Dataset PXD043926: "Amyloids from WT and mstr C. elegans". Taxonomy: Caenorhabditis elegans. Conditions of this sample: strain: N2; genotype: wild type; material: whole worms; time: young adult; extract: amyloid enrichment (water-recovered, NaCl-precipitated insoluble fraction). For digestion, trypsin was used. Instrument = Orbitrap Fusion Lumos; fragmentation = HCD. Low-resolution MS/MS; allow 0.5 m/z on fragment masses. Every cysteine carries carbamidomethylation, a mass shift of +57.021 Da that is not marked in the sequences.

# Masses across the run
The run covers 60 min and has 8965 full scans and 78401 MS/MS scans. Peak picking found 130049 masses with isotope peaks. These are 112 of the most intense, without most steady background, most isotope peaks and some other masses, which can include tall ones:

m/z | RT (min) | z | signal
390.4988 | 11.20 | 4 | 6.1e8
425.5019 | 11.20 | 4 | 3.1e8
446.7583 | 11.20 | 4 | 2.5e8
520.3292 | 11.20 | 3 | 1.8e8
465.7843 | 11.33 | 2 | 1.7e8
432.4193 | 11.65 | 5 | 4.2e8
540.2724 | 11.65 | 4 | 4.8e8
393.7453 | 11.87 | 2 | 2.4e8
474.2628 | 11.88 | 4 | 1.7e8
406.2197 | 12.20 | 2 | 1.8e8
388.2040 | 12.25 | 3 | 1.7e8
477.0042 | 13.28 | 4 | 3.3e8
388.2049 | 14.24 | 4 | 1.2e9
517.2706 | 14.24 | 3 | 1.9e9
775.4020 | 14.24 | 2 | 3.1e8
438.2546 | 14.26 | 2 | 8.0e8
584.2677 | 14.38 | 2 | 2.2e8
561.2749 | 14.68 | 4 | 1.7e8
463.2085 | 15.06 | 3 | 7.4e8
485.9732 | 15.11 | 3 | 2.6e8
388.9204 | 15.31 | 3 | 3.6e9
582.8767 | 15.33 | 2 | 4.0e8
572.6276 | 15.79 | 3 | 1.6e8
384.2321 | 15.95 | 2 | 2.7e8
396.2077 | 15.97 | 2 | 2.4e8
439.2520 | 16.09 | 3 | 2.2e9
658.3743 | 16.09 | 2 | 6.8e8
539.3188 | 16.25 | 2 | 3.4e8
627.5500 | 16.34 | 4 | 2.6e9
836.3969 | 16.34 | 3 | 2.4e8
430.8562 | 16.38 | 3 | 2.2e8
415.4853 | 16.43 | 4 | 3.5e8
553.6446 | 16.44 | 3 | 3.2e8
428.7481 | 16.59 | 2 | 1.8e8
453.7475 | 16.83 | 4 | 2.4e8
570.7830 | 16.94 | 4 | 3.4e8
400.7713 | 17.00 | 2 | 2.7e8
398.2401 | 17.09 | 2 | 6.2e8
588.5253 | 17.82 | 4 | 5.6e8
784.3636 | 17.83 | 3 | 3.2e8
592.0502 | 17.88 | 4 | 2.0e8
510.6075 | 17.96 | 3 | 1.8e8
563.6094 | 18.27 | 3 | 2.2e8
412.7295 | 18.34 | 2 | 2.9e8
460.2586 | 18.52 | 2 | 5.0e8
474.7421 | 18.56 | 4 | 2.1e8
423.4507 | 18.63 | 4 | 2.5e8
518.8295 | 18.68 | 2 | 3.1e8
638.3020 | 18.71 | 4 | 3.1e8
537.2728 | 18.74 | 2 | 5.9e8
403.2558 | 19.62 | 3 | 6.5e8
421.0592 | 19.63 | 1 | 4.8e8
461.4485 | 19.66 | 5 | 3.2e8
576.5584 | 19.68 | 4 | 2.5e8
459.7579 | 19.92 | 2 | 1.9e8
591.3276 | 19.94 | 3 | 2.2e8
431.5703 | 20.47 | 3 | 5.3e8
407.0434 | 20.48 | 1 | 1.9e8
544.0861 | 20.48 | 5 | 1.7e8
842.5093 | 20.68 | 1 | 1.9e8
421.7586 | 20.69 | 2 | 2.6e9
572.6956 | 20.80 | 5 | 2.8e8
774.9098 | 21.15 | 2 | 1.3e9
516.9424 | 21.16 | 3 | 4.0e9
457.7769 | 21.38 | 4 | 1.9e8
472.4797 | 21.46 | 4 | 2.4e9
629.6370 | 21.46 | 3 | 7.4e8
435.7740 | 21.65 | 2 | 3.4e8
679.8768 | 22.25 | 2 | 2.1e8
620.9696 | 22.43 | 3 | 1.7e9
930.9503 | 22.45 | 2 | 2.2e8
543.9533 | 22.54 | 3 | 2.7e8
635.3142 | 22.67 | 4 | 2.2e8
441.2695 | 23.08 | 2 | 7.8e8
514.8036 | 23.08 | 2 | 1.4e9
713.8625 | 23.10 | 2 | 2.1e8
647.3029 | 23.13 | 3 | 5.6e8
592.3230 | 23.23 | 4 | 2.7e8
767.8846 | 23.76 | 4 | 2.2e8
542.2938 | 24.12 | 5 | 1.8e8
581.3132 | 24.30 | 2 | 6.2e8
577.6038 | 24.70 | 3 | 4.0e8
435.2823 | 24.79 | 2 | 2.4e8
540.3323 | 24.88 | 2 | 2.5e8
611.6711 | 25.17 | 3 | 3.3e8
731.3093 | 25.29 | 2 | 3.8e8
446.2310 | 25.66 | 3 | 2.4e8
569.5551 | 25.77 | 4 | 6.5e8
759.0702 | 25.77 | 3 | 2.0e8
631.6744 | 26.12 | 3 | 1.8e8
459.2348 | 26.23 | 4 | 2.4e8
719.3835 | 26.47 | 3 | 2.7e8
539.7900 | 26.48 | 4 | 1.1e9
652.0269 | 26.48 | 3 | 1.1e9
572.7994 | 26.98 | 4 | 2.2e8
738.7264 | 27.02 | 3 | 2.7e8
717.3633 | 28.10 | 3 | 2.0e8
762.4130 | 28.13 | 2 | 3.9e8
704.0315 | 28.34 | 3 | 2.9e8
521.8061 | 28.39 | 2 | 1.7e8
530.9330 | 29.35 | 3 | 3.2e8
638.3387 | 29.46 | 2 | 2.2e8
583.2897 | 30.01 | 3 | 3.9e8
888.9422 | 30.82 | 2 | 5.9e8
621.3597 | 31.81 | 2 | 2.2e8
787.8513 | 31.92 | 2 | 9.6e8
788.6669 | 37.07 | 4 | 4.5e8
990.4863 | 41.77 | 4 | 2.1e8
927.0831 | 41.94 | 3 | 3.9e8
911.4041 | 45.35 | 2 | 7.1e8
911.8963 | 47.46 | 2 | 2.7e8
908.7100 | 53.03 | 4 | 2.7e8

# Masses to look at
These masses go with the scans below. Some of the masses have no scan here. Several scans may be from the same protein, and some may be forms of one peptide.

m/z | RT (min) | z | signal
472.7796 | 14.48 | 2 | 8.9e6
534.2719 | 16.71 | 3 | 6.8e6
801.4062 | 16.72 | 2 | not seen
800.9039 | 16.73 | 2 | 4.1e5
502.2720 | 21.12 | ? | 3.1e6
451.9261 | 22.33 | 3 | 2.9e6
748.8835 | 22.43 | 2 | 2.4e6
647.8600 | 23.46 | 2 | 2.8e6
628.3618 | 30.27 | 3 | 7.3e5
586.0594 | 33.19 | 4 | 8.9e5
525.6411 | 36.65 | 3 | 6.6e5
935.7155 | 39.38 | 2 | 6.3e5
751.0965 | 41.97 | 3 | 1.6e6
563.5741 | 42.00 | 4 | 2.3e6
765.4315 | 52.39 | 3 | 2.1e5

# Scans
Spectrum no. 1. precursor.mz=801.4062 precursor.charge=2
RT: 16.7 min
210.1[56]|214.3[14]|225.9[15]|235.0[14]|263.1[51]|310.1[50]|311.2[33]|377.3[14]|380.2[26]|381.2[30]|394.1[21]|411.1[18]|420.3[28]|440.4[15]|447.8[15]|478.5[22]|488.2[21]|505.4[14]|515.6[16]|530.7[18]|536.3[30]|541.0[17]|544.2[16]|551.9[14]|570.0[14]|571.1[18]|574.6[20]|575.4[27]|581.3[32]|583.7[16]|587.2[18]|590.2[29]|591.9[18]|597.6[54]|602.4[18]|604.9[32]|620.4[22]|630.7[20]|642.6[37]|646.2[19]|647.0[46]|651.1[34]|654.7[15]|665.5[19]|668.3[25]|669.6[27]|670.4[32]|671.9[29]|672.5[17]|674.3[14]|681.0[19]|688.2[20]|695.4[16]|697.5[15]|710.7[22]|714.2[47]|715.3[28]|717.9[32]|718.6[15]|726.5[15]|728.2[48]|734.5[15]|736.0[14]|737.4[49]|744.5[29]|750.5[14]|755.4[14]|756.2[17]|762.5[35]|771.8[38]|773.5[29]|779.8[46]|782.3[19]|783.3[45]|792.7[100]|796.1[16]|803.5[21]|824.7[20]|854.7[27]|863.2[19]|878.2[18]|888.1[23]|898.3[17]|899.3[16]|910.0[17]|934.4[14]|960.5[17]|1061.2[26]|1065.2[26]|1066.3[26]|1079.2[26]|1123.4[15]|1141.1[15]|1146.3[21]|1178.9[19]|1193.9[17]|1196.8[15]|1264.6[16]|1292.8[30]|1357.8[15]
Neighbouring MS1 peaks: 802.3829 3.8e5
Assignment: MMMQSGRKDILYK at M+1
How sure: 0.90
Other contenders: MMMQ[+0.9840]SGRKDILYK 0.10
From: ADP/ATP translocase (ant-1.1, O45865)
Ion assignments (best match):
m/z 792.7: precursor-NH3^2+
m/z 263.1: b2
m/z 310.1: y2
m/z 536.3: y4
m/z 394.1: b3
m/z 235.0: a2

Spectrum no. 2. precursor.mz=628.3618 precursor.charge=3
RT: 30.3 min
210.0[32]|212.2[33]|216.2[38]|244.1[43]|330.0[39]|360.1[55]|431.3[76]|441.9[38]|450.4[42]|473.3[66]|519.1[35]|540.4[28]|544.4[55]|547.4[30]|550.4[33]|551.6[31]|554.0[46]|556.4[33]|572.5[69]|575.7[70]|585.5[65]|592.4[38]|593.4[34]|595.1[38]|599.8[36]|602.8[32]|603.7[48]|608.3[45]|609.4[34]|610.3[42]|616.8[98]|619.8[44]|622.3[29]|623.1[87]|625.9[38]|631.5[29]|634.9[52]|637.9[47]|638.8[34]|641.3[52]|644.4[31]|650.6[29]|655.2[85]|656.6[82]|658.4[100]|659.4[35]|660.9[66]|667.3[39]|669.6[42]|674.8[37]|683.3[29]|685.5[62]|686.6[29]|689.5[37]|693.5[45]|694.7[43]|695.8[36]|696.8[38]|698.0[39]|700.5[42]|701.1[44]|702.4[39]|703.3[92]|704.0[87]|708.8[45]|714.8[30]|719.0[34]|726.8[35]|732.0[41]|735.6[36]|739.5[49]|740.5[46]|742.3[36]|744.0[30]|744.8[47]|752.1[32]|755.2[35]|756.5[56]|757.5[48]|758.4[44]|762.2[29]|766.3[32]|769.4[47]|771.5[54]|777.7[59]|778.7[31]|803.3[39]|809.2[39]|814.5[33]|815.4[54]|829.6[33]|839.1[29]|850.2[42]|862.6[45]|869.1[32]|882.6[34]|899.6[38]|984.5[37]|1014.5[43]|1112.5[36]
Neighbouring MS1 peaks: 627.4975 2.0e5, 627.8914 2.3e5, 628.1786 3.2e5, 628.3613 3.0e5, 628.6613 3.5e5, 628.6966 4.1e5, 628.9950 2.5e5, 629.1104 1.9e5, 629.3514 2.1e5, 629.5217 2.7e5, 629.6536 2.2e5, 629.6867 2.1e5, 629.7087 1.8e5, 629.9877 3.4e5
Assignment: [+42.0106]-SSLNKLAIDQLNLAGKR
How sure: 0.99
From: Probable phosphoglycerate kinase (pgk-1, P91427)
Ion assignments:
m/z 658.4: y6
m/z 656.6: y12^2+
m/z 431.3: y4
m/z 685.5: b6
m/z 777.7: y14^2+
m/z 756.5: b7
m/z 544.4: y5
m/z 771.5: y7
m/z 450.4: y8^2+
m/z 899.6: y8
m/z 984.5: b9
m/z 659.4: y6 isotope
m/z 686.6: b6 isotope
m/z 622.3: precursor-H2O^3+

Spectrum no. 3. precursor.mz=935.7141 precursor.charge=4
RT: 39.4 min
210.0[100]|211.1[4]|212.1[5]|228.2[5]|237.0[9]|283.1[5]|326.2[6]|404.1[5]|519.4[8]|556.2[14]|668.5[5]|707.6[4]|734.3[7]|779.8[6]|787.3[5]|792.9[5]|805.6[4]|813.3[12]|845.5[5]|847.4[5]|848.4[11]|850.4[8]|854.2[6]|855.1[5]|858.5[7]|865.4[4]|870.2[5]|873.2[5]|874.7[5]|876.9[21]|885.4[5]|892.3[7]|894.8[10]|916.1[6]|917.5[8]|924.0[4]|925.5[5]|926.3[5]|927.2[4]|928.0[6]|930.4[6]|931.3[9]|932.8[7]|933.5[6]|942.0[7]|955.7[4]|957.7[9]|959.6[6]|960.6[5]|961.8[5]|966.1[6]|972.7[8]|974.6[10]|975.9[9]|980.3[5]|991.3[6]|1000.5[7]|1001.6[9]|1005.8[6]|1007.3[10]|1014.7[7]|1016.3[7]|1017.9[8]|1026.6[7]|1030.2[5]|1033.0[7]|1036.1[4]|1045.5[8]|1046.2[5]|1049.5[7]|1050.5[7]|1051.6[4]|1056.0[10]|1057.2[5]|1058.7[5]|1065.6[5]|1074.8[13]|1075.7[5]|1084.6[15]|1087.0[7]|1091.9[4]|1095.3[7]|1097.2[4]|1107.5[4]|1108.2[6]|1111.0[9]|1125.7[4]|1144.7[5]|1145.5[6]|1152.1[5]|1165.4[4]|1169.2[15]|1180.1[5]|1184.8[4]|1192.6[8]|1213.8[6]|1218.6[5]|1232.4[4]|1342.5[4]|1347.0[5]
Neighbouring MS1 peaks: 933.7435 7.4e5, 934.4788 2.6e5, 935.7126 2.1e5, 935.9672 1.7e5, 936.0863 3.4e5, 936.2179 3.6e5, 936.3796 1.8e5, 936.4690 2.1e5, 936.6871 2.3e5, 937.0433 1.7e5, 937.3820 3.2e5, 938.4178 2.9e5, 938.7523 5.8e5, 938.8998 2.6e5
Assignment: no peptide assigned

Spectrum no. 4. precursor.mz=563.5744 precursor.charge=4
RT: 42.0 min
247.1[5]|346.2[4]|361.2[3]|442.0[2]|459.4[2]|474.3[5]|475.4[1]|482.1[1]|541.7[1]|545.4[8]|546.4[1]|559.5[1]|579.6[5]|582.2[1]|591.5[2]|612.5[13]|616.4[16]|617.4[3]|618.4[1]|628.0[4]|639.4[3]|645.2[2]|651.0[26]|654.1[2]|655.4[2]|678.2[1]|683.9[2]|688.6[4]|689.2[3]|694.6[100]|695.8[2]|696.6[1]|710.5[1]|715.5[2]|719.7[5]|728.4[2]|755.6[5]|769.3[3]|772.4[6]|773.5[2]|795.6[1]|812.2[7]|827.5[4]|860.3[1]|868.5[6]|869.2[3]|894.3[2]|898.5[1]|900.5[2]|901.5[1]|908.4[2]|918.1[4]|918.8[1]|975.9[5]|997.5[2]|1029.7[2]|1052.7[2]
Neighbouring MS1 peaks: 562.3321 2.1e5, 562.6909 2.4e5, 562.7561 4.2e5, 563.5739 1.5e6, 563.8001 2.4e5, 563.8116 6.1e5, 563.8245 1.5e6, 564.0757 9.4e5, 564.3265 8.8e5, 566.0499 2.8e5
Assignment: GIMDVLIRVPKEQGVAALWR
How sure: 0.99
From: ADP/ATP translocase (ant-1.1, O45865)
Ion assignments:
m/z 694.6: y18^3+
m/z 651.0: y17^3+
m/z 616.4: y5
m/z 545.4: y4
m/z 812.2: y14^2+
m/z 772.4: y7
m/z 868.5: y15^2+
m/z 474.3: y3
m/z 755.6: y13^2+
m/z 975.9: y17^2+
m/z 628.0: y11^2+
m/z 918.1: y16^2+
m/z 361.2: y2
m/z 617.4: y5 isotope
m/z 900.5: y8
m/z 773.5: y7 isotope
m/z 546.4: y4 isotope
m/z 901.5: y8 isotope
m/z 475.4: y3 isotope

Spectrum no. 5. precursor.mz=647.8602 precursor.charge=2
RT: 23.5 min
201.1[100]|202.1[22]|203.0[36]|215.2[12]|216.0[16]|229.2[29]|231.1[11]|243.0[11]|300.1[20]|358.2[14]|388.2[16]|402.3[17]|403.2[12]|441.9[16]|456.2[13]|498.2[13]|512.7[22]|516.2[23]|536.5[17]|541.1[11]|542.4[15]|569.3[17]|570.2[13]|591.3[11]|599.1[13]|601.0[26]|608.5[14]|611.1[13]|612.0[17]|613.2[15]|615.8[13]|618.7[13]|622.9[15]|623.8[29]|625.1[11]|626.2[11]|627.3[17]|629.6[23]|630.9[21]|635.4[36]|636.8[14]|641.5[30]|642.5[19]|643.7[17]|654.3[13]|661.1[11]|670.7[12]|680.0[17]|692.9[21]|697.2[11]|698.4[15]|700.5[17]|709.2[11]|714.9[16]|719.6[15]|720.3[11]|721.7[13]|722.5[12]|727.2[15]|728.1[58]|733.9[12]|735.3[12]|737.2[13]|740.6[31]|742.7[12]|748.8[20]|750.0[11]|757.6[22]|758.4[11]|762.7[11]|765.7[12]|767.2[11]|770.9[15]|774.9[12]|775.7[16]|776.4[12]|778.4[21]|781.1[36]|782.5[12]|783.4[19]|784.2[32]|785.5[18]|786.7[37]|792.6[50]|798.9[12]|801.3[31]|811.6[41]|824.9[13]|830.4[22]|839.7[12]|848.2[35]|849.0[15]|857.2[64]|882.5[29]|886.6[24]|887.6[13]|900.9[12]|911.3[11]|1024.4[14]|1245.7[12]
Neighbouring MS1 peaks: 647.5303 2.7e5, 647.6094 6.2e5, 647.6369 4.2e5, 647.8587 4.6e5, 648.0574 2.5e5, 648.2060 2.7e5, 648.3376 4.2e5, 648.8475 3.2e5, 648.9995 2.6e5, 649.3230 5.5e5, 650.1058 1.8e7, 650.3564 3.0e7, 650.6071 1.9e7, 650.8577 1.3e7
Assignment: GIELAAVVHETR
How sure: 0.90
From: Peroxiredoxin-like 2A (CELE_R53.5, Q22020)
Ion assignments:
m/z 811.6: y7
m/z 740.6: y6
m/z 641.5: y5
m/z 882.5: y8
m/z 300.1: b3
m/z 542.4: y4

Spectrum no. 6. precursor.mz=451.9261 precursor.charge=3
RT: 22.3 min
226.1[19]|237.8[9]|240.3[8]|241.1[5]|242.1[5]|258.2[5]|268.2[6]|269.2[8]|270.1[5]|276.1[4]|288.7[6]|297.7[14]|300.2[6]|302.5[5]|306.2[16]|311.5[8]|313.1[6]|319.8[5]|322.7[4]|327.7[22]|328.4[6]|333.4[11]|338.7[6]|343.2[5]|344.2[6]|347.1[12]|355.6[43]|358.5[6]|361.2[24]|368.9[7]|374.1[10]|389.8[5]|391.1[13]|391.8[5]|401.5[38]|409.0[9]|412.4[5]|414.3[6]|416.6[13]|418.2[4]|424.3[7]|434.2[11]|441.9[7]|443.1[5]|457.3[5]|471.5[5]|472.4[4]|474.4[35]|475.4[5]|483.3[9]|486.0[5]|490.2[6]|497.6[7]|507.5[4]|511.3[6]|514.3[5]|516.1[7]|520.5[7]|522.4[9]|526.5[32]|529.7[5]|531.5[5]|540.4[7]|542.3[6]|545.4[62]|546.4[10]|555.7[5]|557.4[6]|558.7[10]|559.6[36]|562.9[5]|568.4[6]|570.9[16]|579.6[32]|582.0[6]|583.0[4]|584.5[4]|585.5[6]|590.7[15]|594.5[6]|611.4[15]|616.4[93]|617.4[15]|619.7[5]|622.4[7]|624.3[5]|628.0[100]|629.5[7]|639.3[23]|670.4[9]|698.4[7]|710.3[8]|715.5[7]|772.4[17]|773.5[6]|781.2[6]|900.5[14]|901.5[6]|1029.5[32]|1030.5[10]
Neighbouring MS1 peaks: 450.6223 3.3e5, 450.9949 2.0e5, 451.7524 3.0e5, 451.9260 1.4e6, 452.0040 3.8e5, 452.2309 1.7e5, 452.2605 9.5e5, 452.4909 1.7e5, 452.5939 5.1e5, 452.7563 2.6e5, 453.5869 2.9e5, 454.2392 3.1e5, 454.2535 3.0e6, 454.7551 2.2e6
Relative to scan 4, this peptide measures about 897.51 Da lighter. The peaks in common include that scan's y2, y3, y4, y5, y7, y8 and y11^2+.
Assignment: VPKEQGVAALWR
How sure: 0.99
From: ADP/ATP translocase (ant-1.1, O45865)
Ion assignments:
m/z 628.0: y11^2+
m/z 616.4: y5
m/z 545.4: y4
m/z 474.4: y3
m/z 1029.5: y9
m/z 579.6: y10^2+
m/z 361.2: y2
m/z 639.3: b6
m/z 772.4: y7
m/z 617.4: y5 isotope
m/z 590.7: b11^2+
m/z 900.5: y8
m/z 546.4: y4 isotope
m/z 1030.5: y9 isotope
m/z 237.8: y3^2+
m/z 715.5: y6
m/z 901.5: y8 isotope
m/z 344.2: y2-NH3
m/z 773.5: y7 isotope
m/z 475.4: y3 isotope
m/z 343.2: y2-H2O
m/z 457.3: y3-NH3

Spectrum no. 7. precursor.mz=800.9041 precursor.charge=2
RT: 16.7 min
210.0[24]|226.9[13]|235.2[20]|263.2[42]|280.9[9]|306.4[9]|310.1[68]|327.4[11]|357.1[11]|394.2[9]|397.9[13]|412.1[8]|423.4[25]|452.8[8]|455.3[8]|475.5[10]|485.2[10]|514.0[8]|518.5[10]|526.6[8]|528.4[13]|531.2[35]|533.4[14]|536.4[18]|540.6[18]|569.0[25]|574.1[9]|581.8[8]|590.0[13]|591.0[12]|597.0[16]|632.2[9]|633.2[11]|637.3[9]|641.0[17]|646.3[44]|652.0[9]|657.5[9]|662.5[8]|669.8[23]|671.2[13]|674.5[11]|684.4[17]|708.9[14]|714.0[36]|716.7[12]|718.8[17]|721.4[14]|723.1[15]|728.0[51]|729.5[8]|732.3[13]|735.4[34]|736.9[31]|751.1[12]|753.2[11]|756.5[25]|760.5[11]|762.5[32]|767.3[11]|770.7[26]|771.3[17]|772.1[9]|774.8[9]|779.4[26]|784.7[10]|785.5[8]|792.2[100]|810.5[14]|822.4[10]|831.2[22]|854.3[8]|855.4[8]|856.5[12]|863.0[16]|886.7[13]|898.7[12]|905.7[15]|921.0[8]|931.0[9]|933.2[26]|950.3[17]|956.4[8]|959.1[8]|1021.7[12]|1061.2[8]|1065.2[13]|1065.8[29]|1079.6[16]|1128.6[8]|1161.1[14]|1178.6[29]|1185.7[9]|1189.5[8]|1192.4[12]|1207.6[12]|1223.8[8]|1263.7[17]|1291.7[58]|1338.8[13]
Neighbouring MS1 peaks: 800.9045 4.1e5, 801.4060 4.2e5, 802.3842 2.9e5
Assignment: MMMQSGRKDILYK
How sure: 0.99
From: ADP/ATP translocase (ant-1.1, O45865)
Ion assignments:
m/z 792.2: precursor-H2O^2+
m/z 310.1: y2
m/z 1291.7: b11
m/z 728.0: b12^2+
m/z 646.3: b11^2+
m/z 263.2: b2
m/z 735.4: y12^2+
m/z 762.5: y6-NH3
m/z 1178.6: b10
m/z 779.4: y6
m/z 423.4: y3
m/z 235.2: a2
m/z 536.4: y4
m/z 540.6: y9^2+
m/z 1079.6: y9
m/z 1338.8: y11
m/z 822.4: b7
m/z 394.2: b3

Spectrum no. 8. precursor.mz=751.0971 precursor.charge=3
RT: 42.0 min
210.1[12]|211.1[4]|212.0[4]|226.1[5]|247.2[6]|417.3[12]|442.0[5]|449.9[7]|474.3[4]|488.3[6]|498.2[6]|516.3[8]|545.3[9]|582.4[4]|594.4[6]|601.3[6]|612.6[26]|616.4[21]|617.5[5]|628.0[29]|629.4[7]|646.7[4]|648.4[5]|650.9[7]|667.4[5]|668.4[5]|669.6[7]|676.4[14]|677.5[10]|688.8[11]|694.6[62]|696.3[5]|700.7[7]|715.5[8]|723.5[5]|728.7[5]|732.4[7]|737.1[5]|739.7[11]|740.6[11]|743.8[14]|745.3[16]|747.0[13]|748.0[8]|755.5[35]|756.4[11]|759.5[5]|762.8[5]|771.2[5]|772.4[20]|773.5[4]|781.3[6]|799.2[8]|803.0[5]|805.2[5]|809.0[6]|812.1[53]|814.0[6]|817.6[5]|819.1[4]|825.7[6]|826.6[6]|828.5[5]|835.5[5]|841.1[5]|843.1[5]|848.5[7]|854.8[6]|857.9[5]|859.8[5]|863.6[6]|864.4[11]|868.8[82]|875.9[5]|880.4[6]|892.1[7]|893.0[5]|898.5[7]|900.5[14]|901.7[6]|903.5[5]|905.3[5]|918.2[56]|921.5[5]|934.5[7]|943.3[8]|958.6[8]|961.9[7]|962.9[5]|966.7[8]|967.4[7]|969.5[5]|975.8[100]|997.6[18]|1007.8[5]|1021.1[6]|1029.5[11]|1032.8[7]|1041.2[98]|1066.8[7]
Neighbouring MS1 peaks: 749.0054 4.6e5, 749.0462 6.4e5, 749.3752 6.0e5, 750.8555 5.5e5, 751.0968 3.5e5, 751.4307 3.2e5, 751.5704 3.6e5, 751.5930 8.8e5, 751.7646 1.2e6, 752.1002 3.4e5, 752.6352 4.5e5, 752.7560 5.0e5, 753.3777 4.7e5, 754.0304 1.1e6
Same neutral mass as scan 4, at another charge and at about the same time. Recurring here: that scan's y8, y11^2+, y13^2+, y14^2+, y15^2+, y16^2+, y17^2+ and y18^3+.
Assignment: GIMDVLIRVPKEQGVAALWR
How sure: 0.99
From: ADP/ATP translocase (ant-1.1, O45865)
Ion assignments:
m/z 975.8: y17^2+
m/z 1041.2: y18^2+
m/z 868.8: y15^2+
m/z 694.6: y18^3+
m/z 918.2: y16^2+
m/z 812.1: y14^2+
m/z 755.5: y13^2+
m/z 628.0: y11^2+
m/z 616.4: y5
m/z 772.4: y7
m/z 997.6: b9
m/z 745.3: precursor-H2O^3+
m/z 900.5: y8
m/z 676.4: b12^2+
m/z 417.3: b4
m/z 740.6: b13^2+
m/z 1029.5: y9
m/z 545.3: y4
m/z 516.3: b5
m/z 715.5: y6
m/z 898.5: b8
m/z 629.4: b6
m/z 901.7: y8 isotope
m/z 617.5: y5 isotope
m/z 474.3: y3
m/z 773.5: y7 isotope

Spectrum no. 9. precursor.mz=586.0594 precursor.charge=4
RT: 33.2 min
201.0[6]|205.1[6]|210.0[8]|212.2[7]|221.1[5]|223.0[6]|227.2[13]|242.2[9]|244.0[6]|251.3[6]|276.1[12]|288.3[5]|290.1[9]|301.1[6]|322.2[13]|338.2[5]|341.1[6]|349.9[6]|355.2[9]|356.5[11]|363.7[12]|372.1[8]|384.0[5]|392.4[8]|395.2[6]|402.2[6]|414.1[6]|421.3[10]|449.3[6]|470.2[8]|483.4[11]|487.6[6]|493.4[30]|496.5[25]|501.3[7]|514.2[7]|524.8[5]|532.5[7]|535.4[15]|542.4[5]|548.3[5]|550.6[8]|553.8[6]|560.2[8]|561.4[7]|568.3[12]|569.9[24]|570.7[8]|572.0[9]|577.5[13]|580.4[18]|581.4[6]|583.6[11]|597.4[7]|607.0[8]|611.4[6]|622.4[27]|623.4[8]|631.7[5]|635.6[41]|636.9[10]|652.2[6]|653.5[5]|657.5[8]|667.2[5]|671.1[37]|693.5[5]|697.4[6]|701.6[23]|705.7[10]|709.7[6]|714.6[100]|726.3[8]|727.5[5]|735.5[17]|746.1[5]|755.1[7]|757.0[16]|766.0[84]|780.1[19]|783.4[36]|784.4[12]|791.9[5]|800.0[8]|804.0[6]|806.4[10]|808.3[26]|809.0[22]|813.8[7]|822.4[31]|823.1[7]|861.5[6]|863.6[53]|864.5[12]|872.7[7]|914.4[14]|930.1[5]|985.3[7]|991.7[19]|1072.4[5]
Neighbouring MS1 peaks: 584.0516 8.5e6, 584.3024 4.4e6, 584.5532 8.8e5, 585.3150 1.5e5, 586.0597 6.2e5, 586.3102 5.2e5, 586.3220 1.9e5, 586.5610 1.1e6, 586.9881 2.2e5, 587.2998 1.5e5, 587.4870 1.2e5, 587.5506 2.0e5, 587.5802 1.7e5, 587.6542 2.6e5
Assignment: KIIQNEGMSAMFKGALSNVFR
How sure: 0.99
From: ADP/ATP translocase (ant-1.1, O45865)
Ion assignments:
m/z 714.6: y13^2+
m/z 863.6: y8
m/z 635.6: y11^2+
m/z 671.1: y12^2+
m/z 783.4: b7
m/z 622.4: y5
m/z 808.3: y15^2+
m/z 496.5: y9^2+
m/z 569.9: y10^2+
m/z 780.1: y14^2+
m/z 991.7: y9
m/z 580.4: b5-NH3
m/z 735.5: y6
m/z 535.4: y4
m/z 914.4: b8
m/z 322.2: y2
m/z 784.4: b7 isotope
m/z 363.7: b6^2+
m/z 864.5: y8 isotope
m/z 483.4: b4
m/z 421.3: y3
m/z 806.4: y7
m/z 242.2: b2
m/z 392.4: b7^2+
m/z 726.3: b6
m/z 623.4: y5 isotope
m/z 597.4: b5
m/z 804.0: b15^2+
m/z 581.4: b5-NH3 isotope
m/z 930.1: y17^2+
m/z 727.5: b6 isotope

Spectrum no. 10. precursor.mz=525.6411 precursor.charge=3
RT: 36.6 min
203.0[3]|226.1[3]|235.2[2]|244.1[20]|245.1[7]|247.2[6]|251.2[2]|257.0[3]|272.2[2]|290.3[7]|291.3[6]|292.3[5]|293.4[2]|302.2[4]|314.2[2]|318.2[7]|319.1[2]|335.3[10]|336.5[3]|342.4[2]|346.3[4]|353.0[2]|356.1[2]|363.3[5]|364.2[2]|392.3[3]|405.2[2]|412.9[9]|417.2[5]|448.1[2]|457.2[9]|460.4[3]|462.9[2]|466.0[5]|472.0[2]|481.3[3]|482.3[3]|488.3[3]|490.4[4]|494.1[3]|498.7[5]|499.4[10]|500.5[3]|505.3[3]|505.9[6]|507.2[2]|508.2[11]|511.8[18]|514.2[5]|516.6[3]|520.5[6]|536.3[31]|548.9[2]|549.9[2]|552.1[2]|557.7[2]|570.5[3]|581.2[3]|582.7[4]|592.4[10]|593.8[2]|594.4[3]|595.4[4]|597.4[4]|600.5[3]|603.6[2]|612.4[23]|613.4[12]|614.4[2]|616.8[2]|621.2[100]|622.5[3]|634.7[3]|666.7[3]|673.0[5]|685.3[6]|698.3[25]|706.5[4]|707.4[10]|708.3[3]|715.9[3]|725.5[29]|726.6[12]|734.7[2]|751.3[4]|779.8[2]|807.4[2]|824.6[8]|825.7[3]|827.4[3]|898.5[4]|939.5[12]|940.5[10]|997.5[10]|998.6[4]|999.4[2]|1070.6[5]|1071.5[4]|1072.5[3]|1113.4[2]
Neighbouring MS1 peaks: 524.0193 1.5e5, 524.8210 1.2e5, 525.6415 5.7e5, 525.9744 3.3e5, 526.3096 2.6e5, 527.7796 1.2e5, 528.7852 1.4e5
Assignment: YK[+43.0058]GIMDVLIRVPK
How sure: 0.90
From: ADP/ATP translocase (ant-1.1, O45865)
Ion assignments:
m/z 621.2: y11^2+
m/z 536.3: y9^2+
m/z 725.5: y6
m/z 612.4: y5
m/z 244.1: y2
m/z 939.5: y8
m/z 726.6: y6 isotope
m/z 335.3: b2
m/z 499.4: y4
m/z 592.4: y10^2+
m/z 412.9: y7^2+
m/z 824.6: y7
m/z 1070.6: y9
m/z 751.3: b6
m/z 392.3: b3
m/z 500.5: y4 isotope
m/z 505.3: b4
m/z 825.7: y7 isotope

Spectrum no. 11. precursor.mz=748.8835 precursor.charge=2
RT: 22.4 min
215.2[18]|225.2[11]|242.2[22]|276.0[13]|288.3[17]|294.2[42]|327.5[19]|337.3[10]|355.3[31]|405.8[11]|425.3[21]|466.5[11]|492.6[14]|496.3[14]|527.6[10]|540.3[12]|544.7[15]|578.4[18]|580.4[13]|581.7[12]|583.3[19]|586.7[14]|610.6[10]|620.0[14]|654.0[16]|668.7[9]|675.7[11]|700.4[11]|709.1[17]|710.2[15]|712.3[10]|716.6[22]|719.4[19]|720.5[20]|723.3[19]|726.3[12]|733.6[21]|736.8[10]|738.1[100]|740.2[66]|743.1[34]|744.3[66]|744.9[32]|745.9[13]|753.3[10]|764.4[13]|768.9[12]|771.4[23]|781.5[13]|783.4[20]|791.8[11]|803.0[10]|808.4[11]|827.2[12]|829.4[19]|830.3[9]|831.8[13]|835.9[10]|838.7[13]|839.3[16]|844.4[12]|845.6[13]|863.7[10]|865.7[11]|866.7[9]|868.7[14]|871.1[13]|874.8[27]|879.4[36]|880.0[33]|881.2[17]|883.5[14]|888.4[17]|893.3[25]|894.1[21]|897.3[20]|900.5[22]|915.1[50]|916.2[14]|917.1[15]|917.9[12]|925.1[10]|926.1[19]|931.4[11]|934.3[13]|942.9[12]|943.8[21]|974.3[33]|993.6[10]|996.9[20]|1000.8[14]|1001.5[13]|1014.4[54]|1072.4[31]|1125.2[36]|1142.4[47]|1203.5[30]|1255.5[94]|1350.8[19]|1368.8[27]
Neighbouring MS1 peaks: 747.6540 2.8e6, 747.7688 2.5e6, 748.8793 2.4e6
Relative to scan 9, the neutral mass is about 844.46 Da lighter. The peaks in common include that scan's b2, b6 and b7.
Assignment: KIIQNEGMSAMFK
How sure: 0.99
From: ADP/ATP translocase (ant-1.1, O45865)
Ion assignments:
m/z 1255.5: y11
m/z 740.2: precursor-H2O^2+
m/z 1014.4: y9
m/z 1142.4: y10
m/z 294.2: y2
m/z 355.3: b3
m/z 1072.4: b10
m/z 1203.5: b11
m/z 1368.8: y12
m/z 771.4: y7
m/z 242.2: b2
m/z 900.5: y8
m/z 425.3: y3
m/z 783.4: b7
m/z 583.3: y5
m/z 1350.8: b12
m/z 496.3: y4
m/z 580.4: b5-NH3
m/z 1001.5: b9
m/z 726.3: b6
m/z 225.2: b2-NH3
m/z 337.3: b3-H2O

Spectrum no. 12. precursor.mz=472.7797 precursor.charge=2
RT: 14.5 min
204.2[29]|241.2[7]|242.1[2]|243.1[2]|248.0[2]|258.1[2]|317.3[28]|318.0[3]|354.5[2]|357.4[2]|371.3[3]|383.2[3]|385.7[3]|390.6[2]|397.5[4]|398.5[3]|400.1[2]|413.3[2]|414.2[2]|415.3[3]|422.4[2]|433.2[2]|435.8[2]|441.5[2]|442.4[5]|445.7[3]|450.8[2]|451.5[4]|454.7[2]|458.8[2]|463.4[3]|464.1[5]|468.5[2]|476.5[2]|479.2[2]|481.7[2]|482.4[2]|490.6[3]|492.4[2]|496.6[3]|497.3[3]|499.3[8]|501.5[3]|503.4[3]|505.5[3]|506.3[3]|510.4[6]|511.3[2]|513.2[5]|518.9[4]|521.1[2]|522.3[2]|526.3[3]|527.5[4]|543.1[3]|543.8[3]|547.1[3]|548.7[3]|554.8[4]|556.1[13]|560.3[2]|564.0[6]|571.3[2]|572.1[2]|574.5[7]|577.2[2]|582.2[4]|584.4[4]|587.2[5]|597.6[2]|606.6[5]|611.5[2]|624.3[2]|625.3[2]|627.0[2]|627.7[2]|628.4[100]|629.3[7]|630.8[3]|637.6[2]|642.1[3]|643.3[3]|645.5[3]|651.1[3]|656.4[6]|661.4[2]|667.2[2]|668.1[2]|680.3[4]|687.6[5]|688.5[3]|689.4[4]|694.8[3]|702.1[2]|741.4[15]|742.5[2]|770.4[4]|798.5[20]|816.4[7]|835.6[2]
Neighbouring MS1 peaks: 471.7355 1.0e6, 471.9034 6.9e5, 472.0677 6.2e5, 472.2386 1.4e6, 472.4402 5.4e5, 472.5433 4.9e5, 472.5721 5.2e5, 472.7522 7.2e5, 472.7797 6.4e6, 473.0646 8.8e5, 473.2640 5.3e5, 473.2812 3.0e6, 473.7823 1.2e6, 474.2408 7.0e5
Assignment: TRLAADIGK
How sure: 0.98
From: ADP/ATP translocase (ant-1.1, O45865)
Ion assignments:
m/z 628.4: b6
m/z 204.2: y2
m/z 317.3: y3
m/z 798.5: b8
m/z 741.4: b7
m/z 241.2: b2-NH3
m/z 574.5: y6
m/z 629.3: b6 isotope
m/z 442.4: b4
m/z 371.3: b3
m/z 258.1: b2
m/z 742.5: b7 isotope

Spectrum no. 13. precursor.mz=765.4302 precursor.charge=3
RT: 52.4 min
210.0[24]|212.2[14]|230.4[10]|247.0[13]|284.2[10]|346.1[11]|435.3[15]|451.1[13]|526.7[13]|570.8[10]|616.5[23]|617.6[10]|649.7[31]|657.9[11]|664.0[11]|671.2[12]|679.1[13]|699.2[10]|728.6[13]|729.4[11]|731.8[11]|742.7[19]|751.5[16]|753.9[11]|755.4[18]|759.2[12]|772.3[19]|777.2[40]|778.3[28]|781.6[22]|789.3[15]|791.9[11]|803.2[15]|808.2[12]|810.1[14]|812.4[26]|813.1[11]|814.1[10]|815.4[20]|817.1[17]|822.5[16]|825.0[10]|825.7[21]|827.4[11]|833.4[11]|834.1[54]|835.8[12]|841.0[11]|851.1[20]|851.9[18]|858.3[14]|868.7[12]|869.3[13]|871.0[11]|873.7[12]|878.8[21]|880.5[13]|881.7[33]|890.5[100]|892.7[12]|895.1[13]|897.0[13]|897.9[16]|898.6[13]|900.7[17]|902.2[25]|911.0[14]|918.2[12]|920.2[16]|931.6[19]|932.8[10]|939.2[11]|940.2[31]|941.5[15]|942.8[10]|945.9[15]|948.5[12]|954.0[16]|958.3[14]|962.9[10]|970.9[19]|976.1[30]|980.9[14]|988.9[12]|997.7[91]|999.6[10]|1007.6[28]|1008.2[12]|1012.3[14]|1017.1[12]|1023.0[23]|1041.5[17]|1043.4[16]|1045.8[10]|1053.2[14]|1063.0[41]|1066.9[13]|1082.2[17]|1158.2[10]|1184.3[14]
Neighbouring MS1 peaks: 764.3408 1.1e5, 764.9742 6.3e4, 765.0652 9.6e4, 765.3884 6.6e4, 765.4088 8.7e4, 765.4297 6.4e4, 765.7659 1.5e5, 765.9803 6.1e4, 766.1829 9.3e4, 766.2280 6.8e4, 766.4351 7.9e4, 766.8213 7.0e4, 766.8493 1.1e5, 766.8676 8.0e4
Against scan 8, the neutral mass is about 43.00 Da heavier. Shared peaks include that scan's b8, b9, y5 and y8. Shifted by that mass, divided by the ion's charge: that scan's y11^2+ to 649.7, y13^2+ to 777.2, y15^2+ to 890.5, y18^2+ to 1063.0.
Assignment: GIMDVLIRVPK[+43.0058]EQGVAALWR
How sure: 0.80
From: ADP/ATP translocase (ant-1.1, O45865), if the peptide is right
Ion assignments:
m/z 890.5: y15^2+
m/z 997.7: b9
m/z 1063.0: y18^2+
m/z 777.2: y13^2+
m/z 649.7: y11^2+
m/z 616.5: y5
m/z 742.7: b7
m/z 900.7: y8
m/z 898.6: b8
m/z 699.2: y12^2+
m/z 617.6: y5 isotope
m/z 284.2: b3-H2O

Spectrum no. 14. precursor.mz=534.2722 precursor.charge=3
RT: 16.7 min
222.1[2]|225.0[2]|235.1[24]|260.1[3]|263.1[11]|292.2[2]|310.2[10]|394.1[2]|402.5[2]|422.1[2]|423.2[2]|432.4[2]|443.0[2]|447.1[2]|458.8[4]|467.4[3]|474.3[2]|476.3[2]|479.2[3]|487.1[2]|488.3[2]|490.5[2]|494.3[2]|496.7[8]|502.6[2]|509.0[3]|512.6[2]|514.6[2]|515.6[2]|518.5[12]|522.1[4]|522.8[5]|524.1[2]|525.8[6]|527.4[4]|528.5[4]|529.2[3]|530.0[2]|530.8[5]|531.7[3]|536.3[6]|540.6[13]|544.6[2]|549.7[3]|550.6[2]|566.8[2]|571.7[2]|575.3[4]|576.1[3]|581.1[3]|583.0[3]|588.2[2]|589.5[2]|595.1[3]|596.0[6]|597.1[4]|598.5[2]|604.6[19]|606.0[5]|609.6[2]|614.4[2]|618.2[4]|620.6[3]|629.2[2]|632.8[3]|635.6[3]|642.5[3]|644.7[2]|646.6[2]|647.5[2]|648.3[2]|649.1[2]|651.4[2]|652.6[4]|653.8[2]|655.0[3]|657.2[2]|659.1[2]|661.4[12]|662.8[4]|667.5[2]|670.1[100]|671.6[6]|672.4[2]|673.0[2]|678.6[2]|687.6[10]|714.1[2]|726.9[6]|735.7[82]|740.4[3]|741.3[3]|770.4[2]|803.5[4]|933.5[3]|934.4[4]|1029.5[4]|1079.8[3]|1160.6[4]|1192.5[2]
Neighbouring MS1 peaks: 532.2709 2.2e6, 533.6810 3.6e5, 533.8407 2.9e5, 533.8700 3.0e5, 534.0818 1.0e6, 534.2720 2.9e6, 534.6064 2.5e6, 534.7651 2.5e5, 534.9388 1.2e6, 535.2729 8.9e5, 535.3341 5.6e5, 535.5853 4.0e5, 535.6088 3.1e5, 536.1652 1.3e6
Same neutral mass as scan 7, at another charge and at about the same time. Recurring here: that scan's b2, y2, y3, y4, y9, y9^2+ and y12^2+.
Assignment: MMMQSGRKDILYK
How sure: 0.99
From: ADP/ATP translocase (ant-1.1, O45865)
Ion assignments:
m/z 670.1: y11^2+
m/z 735.7: y12^2+
m/z 235.1: a2
m/z 604.6: y10^2+
m/z 540.6: y9^2+
m/z 518.5: y4-H2O
m/z 263.1: b2
m/z 310.2: y2
m/z 536.3: y4
m/z 522.1: b4
m/z 1079.8: y9
m/z 423.2: y3
m/z 651.4: y5

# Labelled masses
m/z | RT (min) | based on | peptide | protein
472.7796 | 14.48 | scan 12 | TRLAADIGK | ant-1.1
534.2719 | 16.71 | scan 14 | MMMQSGRKDILYK | ant-1.1
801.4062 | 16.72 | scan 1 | MMMQSGRKDILYK at M+1 | ant-1.1
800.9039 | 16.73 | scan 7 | MMMQSGRKDILYK | ant-1.1
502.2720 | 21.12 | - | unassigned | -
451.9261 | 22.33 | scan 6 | VPKEQGVAALWR | ant-1.1
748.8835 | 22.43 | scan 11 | KIIQNEGMSAMFK | ant-1.1
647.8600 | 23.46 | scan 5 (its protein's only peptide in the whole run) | GIELAAVVHETR | Peroxiredoxin-like 2A (Q22020) (rests on one peptide)
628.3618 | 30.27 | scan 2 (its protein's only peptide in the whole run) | [+42.0106]-SSLNKLAIDQLNLAGKR | pgk-1 (rests on one peptide)
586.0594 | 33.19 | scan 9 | KIIQNEGMSAMFKGALSNVFR | ant-1.1
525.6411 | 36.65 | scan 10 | YK[+43.0058]GIMDVLIRVPK | ant-1.1
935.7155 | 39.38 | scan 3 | unassigned | -
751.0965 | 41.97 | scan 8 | GIMDVLIRVPKEQGVAALWR | ant-1.1
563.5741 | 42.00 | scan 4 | GIMDVLIRVPKEQGVAALWR | ant-1.1
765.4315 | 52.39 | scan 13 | GIMDVLIRVPK[+43.0058]EQGVAALWR (uncertain) | ant-1.1, if the peptide is right

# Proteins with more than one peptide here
- Scans 1, 4, 6, 7, 8, 9, 10, 11, 12 and 14: 7 peptides of ADP/ATP translocase (ant-1.1, O45865). These scans cover residues 55-76, 143-151, 242-254 and 262-282 of its 300 residues. Scan 13 may belong here too.